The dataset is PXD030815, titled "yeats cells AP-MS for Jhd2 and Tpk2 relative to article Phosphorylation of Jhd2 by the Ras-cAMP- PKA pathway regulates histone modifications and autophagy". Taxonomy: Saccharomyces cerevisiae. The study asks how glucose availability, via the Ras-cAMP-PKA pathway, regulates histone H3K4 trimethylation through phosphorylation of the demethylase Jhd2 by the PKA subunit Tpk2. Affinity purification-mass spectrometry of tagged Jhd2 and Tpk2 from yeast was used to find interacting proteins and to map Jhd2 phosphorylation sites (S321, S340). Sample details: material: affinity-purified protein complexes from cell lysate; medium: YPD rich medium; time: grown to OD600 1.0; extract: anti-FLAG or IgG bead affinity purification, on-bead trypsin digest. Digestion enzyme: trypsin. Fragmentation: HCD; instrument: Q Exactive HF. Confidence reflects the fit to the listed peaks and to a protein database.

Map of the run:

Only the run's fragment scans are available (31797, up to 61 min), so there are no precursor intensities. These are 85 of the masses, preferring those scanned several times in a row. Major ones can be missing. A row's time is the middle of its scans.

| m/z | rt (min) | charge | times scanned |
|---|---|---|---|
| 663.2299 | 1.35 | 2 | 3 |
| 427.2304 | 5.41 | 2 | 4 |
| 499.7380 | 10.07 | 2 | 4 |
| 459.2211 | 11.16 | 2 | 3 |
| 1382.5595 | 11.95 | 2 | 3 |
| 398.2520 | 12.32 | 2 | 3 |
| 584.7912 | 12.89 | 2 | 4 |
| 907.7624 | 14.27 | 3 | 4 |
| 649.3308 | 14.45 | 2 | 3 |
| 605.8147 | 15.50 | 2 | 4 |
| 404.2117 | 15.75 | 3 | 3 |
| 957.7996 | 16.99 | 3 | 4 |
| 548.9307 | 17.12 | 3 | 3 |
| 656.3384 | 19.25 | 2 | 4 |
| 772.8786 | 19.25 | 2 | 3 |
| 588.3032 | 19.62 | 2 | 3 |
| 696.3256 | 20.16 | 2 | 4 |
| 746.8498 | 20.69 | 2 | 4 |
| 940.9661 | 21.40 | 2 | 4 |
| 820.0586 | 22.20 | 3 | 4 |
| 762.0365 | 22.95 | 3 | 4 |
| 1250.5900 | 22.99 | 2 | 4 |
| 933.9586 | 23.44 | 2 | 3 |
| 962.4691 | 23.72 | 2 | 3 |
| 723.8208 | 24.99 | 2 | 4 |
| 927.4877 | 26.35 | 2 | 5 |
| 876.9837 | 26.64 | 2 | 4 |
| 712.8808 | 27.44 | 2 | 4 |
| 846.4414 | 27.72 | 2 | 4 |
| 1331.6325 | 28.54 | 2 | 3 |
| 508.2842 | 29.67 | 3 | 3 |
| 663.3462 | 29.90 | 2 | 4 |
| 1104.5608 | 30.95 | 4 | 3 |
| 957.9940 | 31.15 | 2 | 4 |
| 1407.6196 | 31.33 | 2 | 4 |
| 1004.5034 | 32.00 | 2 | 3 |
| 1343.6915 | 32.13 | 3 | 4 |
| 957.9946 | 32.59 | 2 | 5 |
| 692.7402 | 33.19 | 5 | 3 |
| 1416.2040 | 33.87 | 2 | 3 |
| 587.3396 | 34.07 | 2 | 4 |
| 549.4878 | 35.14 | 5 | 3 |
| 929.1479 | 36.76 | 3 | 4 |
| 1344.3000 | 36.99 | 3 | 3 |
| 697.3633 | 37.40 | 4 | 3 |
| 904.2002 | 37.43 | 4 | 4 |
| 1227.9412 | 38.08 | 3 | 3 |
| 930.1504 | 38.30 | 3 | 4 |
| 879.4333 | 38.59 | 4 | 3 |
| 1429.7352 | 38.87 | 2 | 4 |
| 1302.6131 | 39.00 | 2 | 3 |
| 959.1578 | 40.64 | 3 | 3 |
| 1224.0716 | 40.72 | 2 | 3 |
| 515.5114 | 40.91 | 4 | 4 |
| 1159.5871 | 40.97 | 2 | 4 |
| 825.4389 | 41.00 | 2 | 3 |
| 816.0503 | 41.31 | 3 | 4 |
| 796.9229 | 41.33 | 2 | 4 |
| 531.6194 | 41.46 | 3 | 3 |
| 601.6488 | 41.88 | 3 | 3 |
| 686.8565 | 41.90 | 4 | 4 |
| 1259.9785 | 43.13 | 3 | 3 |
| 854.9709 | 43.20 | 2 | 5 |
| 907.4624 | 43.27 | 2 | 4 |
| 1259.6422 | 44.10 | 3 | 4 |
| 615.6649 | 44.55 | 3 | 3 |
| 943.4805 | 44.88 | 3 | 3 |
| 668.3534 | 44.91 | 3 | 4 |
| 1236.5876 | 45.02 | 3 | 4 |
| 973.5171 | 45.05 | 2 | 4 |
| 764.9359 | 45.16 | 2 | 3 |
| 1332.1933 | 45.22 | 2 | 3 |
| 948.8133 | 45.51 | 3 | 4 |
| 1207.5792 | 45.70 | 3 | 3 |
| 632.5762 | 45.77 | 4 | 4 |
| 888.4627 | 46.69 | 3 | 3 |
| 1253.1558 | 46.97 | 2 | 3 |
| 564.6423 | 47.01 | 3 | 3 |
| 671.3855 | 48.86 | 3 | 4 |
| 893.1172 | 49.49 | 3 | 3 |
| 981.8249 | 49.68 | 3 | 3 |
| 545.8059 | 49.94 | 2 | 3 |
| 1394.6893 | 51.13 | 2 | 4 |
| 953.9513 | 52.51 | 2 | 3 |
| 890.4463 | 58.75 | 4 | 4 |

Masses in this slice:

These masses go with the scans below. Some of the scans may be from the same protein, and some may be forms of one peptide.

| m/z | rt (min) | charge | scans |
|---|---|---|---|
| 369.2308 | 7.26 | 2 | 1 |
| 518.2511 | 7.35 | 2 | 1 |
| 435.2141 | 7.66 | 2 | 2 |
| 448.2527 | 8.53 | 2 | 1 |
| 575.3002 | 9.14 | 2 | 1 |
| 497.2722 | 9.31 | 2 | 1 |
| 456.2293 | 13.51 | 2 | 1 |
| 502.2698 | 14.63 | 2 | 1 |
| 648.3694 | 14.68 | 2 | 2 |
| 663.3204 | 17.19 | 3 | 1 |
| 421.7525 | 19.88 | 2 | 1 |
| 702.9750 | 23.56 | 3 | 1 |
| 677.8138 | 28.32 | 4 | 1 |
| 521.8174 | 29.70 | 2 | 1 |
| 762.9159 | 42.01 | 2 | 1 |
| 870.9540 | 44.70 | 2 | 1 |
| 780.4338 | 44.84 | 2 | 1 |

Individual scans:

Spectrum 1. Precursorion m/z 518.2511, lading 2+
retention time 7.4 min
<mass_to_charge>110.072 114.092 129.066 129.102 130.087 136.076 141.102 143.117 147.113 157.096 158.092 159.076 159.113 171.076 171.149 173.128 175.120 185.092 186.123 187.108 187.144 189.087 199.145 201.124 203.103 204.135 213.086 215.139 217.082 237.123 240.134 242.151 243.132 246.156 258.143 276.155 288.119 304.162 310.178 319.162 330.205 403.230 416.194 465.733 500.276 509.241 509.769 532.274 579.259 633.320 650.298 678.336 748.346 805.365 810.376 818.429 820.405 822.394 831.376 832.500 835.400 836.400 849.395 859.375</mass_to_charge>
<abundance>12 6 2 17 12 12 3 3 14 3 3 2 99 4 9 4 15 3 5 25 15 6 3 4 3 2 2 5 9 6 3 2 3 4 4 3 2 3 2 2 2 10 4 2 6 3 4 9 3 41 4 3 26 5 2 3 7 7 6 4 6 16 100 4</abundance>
Peptide call: SVTDTEVER
P(correct): 99%
Next best: none
Protein: Cytochrome b-c1 complex subunit 1, mitochondrial (COR1, P07256)
Peak assignments:
158.092  y1-NH3
159.113  a2
173.128  int VT-CO
175.120  y1
187.108  b2
189.087  int TD-CO
201.124  int VT
217.082  int TD
304.162  y2
403.230  y3
416.194  y7-H2O(2+)
465.733  y8-H2O(2+)
509.241  parent-H2O(2+)
532.274  y4
633.320  y5
748.346  y6
849.395  y7

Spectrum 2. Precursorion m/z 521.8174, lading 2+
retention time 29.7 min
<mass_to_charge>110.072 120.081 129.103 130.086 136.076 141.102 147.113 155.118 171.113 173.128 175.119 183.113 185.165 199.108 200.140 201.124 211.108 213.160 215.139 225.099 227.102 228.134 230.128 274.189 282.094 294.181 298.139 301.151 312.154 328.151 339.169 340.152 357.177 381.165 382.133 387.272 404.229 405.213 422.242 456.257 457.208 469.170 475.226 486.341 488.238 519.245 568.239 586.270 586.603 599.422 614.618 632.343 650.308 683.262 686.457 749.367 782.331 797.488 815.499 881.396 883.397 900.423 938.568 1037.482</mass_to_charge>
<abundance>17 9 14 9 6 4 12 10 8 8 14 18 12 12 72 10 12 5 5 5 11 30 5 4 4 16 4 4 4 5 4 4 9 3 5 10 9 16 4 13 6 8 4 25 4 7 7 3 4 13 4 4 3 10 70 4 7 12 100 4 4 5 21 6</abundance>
Peptide call: NLESIVLVR
P(correct): 99%
Next best: none
Protein: Aspartate--tRNA ligase, cytoplasmic (DPS1, P04802)
Peak assignments:
173.128  int SI-CO
175.119  y1
183.113  int SI-H2O
185.165  int IV-CO
200.140  a2
201.124  int SI
211.108  b2-NH3
213.160  int IV
228.134  b2
274.189  y2
339.169  b3-H2O
340.152  b3-NH3
357.177  b3
387.272  y3
486.341  y4
599.422  y5
686.457  y6
797.488  y7-H2O
815.499  y7

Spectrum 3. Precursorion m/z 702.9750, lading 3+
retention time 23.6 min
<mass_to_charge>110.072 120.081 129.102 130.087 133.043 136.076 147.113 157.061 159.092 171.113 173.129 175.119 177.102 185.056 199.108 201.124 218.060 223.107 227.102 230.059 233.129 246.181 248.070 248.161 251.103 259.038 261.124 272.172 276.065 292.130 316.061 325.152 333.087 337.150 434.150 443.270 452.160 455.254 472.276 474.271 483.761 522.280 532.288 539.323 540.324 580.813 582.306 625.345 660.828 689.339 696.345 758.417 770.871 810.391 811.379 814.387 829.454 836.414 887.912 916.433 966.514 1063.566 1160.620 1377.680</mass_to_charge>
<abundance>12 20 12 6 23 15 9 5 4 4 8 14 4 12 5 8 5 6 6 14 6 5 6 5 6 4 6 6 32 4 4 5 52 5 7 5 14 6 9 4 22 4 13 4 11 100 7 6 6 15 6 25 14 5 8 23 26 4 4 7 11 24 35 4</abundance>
Peptide call: C[+57.0215]DGFSYGC[+57.0215]PPHAGGGIGLER
P(correct): 99%
Next best: none
Protein: Aspartate--tRNA ligase, cytoplasmic (DPS1, P04802)
Peak assignments:
110.072  imm(H)
120.081  imm(F)
133.043  a1
136.076  imm(Y)
171.113  int GI
175.119  y1
218.060  int GC[+57.0215]
223.107  int SY-CO
248.070  a2
251.103  int SY
276.065  b2
292.130  int GFS
333.087  b3
474.271  y4
483.761  y10(2+)
532.288  y11(2+)
580.813  y12(2+)
660.828  y13(2+)
689.339  y14(2+)
758.417  y8
770.871  y15(2+)
814.387  y16(2+)
829.454  y9
916.433  y18(2+)
966.514  y10
1063.566  y11
1160.620  y12
1377.680  y14

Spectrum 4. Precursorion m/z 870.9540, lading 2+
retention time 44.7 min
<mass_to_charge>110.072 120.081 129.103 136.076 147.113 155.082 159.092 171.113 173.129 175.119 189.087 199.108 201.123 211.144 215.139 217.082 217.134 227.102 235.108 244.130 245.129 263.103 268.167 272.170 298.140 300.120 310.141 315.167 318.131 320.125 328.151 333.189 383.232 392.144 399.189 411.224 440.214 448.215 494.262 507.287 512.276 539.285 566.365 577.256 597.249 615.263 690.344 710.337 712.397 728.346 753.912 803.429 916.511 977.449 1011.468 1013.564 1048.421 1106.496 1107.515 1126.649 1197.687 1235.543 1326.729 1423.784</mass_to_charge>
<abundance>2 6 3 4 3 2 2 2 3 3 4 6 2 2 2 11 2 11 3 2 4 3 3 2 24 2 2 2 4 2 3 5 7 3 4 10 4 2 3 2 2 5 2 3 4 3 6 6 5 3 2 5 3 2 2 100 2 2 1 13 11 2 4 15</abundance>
Peptide call: SETPEALPILLEDASR
P(correct): 99%
Next best: none
Protein: Aspartate--tRNA ligase, cytoplasmic (DPS1, P04802)
Peak assignments:
171.113  int TP-CO
175.119  y1
189.087  a2
199.108  int TP
211.144  int LP
217.082  b2
227.102  int PE
298.140  int PEA
300.120  b3-H2O
310.141  int ETP-H2O
318.131  b3
328.151  int ETP
333.189  y3
399.189  int TPEA
411.224  int PEAL
448.215  y4
507.287  y9(2+)
577.256  y5
597.249  b6-H2O
615.263  b6
690.344  y6
710.337  b7-H2O
712.397  y13(2+)
728.346  b7
753.912  y14-H2O(2+)
803.429  y7
916.511  y8
1013.564  y9
1126.649  y10
1197.687  y11
1326.729  y12
1423.784  y13

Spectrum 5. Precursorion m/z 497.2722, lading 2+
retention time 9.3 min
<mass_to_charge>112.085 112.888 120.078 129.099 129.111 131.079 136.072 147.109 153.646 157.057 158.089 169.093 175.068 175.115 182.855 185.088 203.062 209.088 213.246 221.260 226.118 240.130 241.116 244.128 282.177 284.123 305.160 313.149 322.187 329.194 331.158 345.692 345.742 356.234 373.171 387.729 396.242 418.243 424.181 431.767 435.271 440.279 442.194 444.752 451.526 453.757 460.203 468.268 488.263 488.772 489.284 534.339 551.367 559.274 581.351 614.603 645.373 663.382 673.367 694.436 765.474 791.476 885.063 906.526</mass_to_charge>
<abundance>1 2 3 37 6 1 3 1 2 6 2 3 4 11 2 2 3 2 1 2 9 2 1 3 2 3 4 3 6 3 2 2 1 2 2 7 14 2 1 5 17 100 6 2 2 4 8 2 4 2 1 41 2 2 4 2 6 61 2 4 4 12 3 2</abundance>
Peptide call: SDKEVLFR
P(correct): 99%
Next best: none
Protein: Aspartate--tRNA ligase, cytoplasmic (DPS1, P04802)
Peak assignments:
244.128  int DK
305.160  y2-NH3
313.149  b3-H2O
322.187  y2
331.158  b3
373.171  int DKE
387.729  y6-NH3(2+)
396.242  y6(2+)
418.243  y3-NH3
435.271  y3
442.194  b4-H2O
444.752  y7-H2O(2+)
453.757  y7(2+)
460.203  b4
488.263  parent-H2O(2+)
534.339  y4
559.274  b5
645.373  y5-H2O
663.382  y5
791.476  y6

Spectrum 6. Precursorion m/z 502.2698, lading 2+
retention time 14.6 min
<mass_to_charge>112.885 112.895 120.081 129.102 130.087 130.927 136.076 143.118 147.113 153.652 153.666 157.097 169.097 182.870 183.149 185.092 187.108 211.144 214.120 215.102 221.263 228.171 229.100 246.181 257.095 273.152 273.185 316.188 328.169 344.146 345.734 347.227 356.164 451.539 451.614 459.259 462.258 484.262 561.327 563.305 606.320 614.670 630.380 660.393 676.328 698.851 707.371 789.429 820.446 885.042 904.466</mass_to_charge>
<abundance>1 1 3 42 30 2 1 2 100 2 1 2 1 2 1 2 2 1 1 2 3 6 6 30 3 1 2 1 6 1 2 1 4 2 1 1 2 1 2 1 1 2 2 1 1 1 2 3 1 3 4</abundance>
Peptide call: VDEVVDSLK
P(correct): 99%
Next best: none
Protein: Ran GTPase-activating protein 1 (RNA1, P11745)
Peak assignments:
129.102  y1-H2O
130.087  y1-NH3
147.113  y1
187.108  a2
215.102  b2
344.146  b3
347.227  y3
462.258  y4
561.327  y5
660.393  y6
789.429  y7
904.466  y8

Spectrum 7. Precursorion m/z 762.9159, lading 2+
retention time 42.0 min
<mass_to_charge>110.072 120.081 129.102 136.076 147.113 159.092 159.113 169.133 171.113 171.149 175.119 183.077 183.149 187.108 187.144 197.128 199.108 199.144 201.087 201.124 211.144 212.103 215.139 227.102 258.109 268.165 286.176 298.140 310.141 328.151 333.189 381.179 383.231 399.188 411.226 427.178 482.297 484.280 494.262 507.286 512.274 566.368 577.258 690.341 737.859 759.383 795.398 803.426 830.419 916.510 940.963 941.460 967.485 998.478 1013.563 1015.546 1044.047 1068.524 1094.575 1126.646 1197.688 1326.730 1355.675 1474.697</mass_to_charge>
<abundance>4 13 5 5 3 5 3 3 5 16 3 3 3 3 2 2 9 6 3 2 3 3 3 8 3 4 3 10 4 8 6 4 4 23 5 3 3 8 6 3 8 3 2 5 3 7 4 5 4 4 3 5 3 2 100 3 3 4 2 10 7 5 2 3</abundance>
Compared with scan 4, the neutral mass is about 216.08 Da lighter. Shared peaks include that scan's y6, y7, y8, y9, y9(2+), y10, y11 and y12. Moved by the same mass: scan 4's b6 to 399.188 (b4 here), b7 to 512.274 (b5 here).
Peptide call: TPEALPILLEDASR
P(correct): 99%
Next best: none
Protein: Aspartate--tRNA ligase, cytoplasmic (DPS1, P04802)
Peak assignments:
171.113  a2
175.119  y1
183.077  int EA-H2O
183.149  int LP-CO
199.108  b2
201.087  int EA
211.144  int LP
227.102  int PE
298.140  int PEA
310.141  b3-H2O
328.151  b3
333.189  y3
381.179  b4-H2O
399.188  b4
411.226  int PEAL
484.280  a5
494.262  b5-H2O
507.286  y9(2+)
512.274  b5
577.258  y5
690.341  y6
803.426  y7
916.510  y8
1013.563  y9
1126.646  y10
1197.688  y11
1326.730  y12

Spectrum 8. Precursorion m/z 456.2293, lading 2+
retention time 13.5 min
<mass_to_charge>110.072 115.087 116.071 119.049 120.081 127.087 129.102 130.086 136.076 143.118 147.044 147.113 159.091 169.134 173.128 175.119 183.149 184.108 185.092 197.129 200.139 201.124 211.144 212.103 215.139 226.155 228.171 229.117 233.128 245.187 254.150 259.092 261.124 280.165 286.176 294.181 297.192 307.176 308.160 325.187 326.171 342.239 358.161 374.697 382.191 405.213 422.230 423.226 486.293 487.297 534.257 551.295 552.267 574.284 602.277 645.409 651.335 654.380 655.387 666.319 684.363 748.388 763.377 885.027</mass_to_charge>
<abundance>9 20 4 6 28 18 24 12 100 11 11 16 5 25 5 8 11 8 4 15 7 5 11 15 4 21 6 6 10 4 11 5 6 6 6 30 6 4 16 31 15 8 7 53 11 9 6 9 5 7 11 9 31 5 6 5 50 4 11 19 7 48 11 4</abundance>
Peptide call: YPVEEFK
P(correct): 99%
Next best: none
Protein: Aspartate--tRNA ligase, cytoplasmic (DPS1, P04802)
Peak assignments:
120.081  imm(F)
129.102  y1-H2O
130.086  y1-NH3
136.076  imm(Y)
147.113  y1
169.134  int PV-CO
197.129  int PV
201.124  int VE-CO
229.117  int VE
233.128  a2
259.092  int EE
261.124  b2
294.181  y2
326.171  y5(2+)
358.161  int VEE
374.697  y6(2+)
405.213  y3-H2O
423.226  y3
534.257  y4-H2O
552.267  y4
651.335  y5
748.388  y6

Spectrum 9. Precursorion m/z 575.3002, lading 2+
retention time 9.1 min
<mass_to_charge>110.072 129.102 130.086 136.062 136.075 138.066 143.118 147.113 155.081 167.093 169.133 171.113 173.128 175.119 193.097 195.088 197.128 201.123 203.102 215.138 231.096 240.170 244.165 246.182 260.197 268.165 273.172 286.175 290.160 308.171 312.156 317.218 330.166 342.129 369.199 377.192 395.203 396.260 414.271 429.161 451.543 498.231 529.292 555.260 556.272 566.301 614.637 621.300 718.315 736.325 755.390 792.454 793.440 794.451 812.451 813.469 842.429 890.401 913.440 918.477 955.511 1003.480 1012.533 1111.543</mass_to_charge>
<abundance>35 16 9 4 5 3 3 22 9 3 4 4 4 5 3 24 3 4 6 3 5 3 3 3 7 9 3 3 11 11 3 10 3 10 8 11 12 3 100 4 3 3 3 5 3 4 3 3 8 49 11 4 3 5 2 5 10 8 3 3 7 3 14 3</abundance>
Peptide call: HGLSPEDPGLK
P(correct): 99%
Next best: none
Protein: Aspartate--tRNA ligase, cytoplasmic (DPS1, P04802)
Peak assignments:
110.072  imm(H)
129.102  y1-H2O
130.086  y1-NH3
143.118  int GL-CO
147.113  y1
155.081  int PG
167.093  a2
171.113  int GL
173.128  int LS-CO
195.088  b2
201.123  int LS
260.197  y2
268.165  int PGL
290.160  b3-H2O
308.171  b3
317.218  y3
342.129  int PED
369.199  y7-H2O(2+)
377.192  b4-H2O
395.203  b4
396.260  y4-H2O
414.271  y4
429.161  int SPED
529.292  y5
566.301  parent-H2O(2+)
621.300  b6
718.315  b7-H2O
736.325  b7
755.390  y7
842.429  y8
890.401  b9
955.511  y9
1003.480  b10
1012.533  y10

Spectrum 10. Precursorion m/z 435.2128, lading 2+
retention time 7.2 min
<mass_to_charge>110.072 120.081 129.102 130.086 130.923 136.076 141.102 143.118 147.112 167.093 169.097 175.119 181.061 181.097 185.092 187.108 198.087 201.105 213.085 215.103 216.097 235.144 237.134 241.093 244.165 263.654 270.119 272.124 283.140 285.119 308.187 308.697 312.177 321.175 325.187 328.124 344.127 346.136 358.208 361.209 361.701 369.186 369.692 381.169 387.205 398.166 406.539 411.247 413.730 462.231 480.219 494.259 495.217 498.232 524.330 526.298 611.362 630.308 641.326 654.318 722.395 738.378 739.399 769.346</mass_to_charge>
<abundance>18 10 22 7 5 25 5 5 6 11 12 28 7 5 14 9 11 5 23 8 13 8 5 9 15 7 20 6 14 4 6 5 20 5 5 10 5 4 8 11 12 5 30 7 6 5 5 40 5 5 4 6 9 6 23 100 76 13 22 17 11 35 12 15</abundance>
Peptide call: MPDPANPK
P(correct): 99%
Next best: none
Protein: Aspartate--tRNA ligase, cytoplasmic (DPS1, P04802)
Peak assignments:
129.102  y1-H2O
130.086  y1-NH3
147.112  y1
201.105  a2
244.165  y2
263.654  y5(2+)
283.140  int PAN
344.127  b3
358.208  y3
369.692  y7(2+)
398.166  int DPAN
495.217  int PDPAN
526.298  y5
641.326  y6
738.378  y7

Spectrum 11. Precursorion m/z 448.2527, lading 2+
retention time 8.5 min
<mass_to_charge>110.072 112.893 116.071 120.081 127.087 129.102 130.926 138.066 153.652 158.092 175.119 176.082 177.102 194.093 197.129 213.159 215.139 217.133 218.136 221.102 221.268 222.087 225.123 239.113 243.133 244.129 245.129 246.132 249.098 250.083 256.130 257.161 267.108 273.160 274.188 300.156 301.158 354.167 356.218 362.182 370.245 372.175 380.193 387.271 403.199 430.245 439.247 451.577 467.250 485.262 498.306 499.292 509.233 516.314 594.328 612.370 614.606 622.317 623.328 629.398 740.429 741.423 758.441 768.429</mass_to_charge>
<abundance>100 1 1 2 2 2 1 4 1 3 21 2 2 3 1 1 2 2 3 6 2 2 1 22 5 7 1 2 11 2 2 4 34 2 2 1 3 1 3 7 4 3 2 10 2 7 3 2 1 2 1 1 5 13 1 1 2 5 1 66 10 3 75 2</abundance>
Peptide call: HEIELVR
P(correct): 99%
Next best: none
Protein: Aspartate--tRNA ligase, cytoplasmic (DPS1, P04802)
Peak assignments:
110.072  imm(H)
158.092  y1-NH3
175.119  y1
213.159  int LV
215.139  int EI-CO
225.123  int EI-H2O
239.113  a2
243.133  int EI
249.098  b2-H2O
257.161  y2-NH3
267.108  b2
274.188  y2
354.167  int EIE-H2O
356.218  int IEL
362.182  b3-H2O
370.245  y3-NH3
372.175  int EIE
380.193  b3
387.271  y3
439.247  parent-H2O(2+)
485.262  int EIEL
498.306  y4-H2O
499.292  y4-NH3
509.233  b4
516.314  y4
594.328  a5
612.370  y5-NH3
622.317  b5
629.398  y5
740.429  y6-H2O
758.441  y6

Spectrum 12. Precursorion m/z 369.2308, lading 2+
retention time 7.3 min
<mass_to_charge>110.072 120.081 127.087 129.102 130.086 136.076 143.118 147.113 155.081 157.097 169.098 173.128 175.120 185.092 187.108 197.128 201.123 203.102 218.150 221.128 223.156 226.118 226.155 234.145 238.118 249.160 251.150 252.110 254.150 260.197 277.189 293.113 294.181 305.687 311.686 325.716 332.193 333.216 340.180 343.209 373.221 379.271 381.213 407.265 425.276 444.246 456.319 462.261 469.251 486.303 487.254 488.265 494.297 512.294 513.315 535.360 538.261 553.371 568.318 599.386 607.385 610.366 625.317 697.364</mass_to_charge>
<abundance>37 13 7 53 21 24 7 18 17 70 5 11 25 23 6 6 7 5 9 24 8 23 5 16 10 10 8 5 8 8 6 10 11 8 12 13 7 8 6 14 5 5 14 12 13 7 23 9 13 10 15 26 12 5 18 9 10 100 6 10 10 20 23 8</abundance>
Peptide call: SPPPVLK
P(correct): 98%
Next best: none
Protein: Vacuolar protein sorting-associated protein 1 (VPS1, P21576)
Peak assignments:
129.102  y1-H2O
130.086  y1-NH3
147.113  y1
157.097  a2
185.092  b2
254.150  a3
260.197  y2
277.189  y5(2+)
294.181  int PPV
325.716  y6(2+)
407.265  int PPVL
456.319  y4
553.371  y5

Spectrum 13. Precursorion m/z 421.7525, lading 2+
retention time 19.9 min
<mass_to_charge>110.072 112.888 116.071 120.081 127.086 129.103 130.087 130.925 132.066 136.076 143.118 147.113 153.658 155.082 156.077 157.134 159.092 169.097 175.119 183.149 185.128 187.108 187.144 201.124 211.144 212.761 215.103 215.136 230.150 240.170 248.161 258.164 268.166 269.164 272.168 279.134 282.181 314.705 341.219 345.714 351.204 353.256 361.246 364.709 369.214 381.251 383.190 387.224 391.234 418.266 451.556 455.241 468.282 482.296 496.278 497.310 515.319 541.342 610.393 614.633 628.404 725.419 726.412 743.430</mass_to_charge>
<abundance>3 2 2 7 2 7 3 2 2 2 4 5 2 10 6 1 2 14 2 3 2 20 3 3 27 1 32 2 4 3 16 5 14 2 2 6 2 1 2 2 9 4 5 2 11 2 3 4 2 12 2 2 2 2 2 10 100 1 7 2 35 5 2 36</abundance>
Peptide call: VDLPGLTK
P(correct): 75%
Next best: VDLPGITK (25%)
Leucine and isoleucine cannot be told apart here.
Protein: Vacuolar protein sorting-associated protein 1 (VPS1, P21576) (or a close relative)
Peak assignments for the leading candidate:
127.086  int PG-CO
129.103  y1-H2O
130.087  y1-NH3
147.113  y1
155.082  int PG
183.149  int LP-CO
187.108  a2
201.124  y4-NH3(2+)
211.144  int LP
215.103  b2
230.150  y2-H2O
248.161  y2
258.164  y5(2+)
268.166  int LPG
314.705  y6(2+)
361.246  y3
369.214  int PGLT
381.251  int LPGL
383.190  int DLPG
418.266  y4
497.310  y5-H2O
515.319  y5
610.393  y6-H2O
628.404  y6
725.419  y7-H2O
743.430  y7

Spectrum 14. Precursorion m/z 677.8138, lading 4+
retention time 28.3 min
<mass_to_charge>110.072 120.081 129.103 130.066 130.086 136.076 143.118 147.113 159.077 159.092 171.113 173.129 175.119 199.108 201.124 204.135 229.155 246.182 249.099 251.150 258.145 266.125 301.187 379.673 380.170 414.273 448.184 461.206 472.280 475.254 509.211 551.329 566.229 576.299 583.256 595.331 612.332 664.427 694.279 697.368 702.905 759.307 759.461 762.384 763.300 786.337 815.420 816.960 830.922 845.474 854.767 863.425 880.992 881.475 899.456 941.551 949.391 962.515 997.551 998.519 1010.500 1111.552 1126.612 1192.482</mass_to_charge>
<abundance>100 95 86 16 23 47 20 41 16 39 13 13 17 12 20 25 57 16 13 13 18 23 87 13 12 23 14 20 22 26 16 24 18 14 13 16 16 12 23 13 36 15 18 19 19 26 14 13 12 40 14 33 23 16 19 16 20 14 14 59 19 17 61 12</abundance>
Peptide call: HQNEGQSEDNKEEWGEFLHLPGK
P(correct): 99%
Next best: none
Protein: Vacuolar protein sorting-associated protein 1 (VPS1, P21576)
Peak assignments:
110.072  imm(H)
120.081  imm(F)
129.103  y1-H2O
130.086  y1-NH3
147.113  y1
159.092  imm(W)
204.135  y2
249.099  b2-NH3
266.125  b2
301.187  y3
380.170  b3
414.273  y4
509.211  b4
551.329  y5
566.229  b5
664.427  y6
694.279  b6
763.300  b13(2+)
949.391  b16(2+)
997.551  y9

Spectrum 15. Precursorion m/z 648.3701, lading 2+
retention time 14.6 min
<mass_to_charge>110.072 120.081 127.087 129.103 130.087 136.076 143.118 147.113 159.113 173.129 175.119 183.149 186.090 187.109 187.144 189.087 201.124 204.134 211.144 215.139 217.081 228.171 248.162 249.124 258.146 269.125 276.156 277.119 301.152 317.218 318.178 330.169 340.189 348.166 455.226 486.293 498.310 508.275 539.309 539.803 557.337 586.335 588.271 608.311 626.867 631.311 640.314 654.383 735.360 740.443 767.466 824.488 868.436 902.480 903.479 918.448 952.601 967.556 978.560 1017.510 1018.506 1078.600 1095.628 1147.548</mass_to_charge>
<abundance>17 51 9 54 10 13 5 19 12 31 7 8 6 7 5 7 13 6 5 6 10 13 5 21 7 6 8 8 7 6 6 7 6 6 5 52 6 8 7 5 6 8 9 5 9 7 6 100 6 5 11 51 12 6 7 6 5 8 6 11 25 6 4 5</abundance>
Peptide call: TVQNLEIHITK
P(correct): 85%
Next best: none
Protein: Aspartate--tRNA ligase, cytoplasmic (DPS1, P04802)
Peak assignments:
110.072  imm(H)
129.103  y1-H2O
130.087  y1-NH3
147.113  y1
173.129  a2
201.124  b2
248.162  y2
498.310  y4
539.309  y9-H2O(2+)
539.803  y9-NH3(2+)
740.443  y6
967.556  y8
1078.600  y9-NH3
1095.628  y9

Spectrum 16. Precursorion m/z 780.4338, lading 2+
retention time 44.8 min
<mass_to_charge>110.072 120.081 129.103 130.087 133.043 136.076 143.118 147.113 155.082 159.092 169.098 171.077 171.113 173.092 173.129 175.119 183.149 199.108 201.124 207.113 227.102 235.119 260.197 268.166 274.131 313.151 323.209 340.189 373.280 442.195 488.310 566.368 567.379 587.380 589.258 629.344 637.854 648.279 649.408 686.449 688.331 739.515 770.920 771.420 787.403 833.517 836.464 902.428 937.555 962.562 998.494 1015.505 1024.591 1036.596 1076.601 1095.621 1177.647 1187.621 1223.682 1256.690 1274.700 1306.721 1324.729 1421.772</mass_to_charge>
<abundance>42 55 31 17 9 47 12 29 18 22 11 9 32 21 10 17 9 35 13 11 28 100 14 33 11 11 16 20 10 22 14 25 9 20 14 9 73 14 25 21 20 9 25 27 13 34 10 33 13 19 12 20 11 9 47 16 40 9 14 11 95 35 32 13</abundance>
Peptide call: ATIPTNEFVVDIIK
P(correct): 99%
Next best: none
Protein: Vacuolar protein sorting-associated protein 1 (VPS1, P21576)
Peak assignments:
120.081  imm(F)
129.103  y1-H2O
130.087  y1-NH3
147.113  y1
155.082  b2-H2O
171.113  int PT-CO
173.092  b2
199.108  int PT
260.197  y2
268.166  b3-H2O
313.151  int PTN
373.280  y3
442.195  int PTNE
488.310  y4
587.380  y5
629.344  y11-NH3(2+)
637.854  y11(2+)
686.449  y6
688.331  int PTNEFV
833.517  y7
962.562  y8
1076.601  y9
1177.647  y10
1256.690  y11-H2O
1274.700  y11

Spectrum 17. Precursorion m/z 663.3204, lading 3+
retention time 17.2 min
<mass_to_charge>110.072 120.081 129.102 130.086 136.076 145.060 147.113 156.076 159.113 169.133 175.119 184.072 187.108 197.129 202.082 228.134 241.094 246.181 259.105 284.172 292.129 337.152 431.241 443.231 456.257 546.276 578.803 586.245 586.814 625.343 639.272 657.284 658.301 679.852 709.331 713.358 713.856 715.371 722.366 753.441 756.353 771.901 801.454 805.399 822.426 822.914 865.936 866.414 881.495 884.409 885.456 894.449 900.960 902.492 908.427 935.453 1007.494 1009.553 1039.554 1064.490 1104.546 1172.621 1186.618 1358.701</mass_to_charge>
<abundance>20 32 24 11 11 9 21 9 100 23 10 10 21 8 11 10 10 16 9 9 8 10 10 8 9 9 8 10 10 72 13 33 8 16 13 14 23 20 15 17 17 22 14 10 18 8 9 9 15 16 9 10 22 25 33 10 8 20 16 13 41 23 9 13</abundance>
Peptide call: TPSNADAVQPVAQYDFHK
P(correct): 99%
Next best: none
Protein: Ribosome assembly protein RRB1 (RRB1, Q04225)
Peak assignments:
110.072  imm(H)
120.081  imm(F)
129.102  y1-H2O
130.086  y1-NH3
136.076  imm(Y)
147.113  y1
284.172  y2
431.241  y3
586.245  b6
639.272  b7-H2O
657.284  b7
709.331  y5
756.353  b8
884.409  b9
908.427  y7
1007.494  y8
1104.546  y9

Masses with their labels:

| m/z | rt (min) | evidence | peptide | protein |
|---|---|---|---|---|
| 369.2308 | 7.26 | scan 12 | SPPPVLK | VPS1 |
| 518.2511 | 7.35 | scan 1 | SVTDTEVER | COR1 |
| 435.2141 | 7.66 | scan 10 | MPDPANPK | DPS1 |
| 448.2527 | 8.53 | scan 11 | HEIELVR | DPS1 |
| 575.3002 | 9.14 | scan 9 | HGLSPEDPGLK | DPS1 |
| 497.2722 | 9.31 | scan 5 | SDKEVLFR | DPS1 |
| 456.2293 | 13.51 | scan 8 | YPVEEFK | DPS1 |
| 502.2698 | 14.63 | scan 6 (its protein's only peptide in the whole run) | VDEVVDSLK | RNA1 (rests on one peptide) |
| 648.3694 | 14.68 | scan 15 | TVQNLEIHITK | DPS1 |
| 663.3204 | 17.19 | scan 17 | TPSNADAVQPVAQYDFHK | RRB1 |
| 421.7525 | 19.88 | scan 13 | VDLPGLTK (I or L uncertain) | VPS1 (or a close relative) |
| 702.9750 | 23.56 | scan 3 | C[+57.0215]DGFSYGC[+57.0215]PPHAGGGIGLER | DPS1 |
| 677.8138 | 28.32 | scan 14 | HQNEGQSEDNKEEWGEFLHLPGK | VPS1 |
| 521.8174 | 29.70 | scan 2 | NLESIVLVR | DPS1 |
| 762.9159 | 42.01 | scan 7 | TPEALPILLEDASR | DPS1 |
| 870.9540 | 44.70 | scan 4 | SETPEALPILLEDASR | DPS1 |
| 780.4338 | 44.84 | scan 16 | ATIPTNEFVVDIIK | VPS1 |

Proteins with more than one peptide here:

- Scans 2, 3, 4, 5, 7, 8, 9, 10, 11 and 15: 10 peptides of Aspartate--tRNA ligase, cytoplasmic (DPS1, P04802). These scans cover residues 105-112, 161-169, 183-193, 198-213, 375-381, 384-390, 458-465, 499-509 and 512-531 of its 557 residues.
- Scans 12, 13, 14 and 16: 4 peptides of Vacuolar protein sorting-associated protein 1 (VPS1, P21576). These scans cover residues 109-131, 177-184, 508-521 and 599-605 of its 704 residues. 1 of the peptides could also come from a close relative.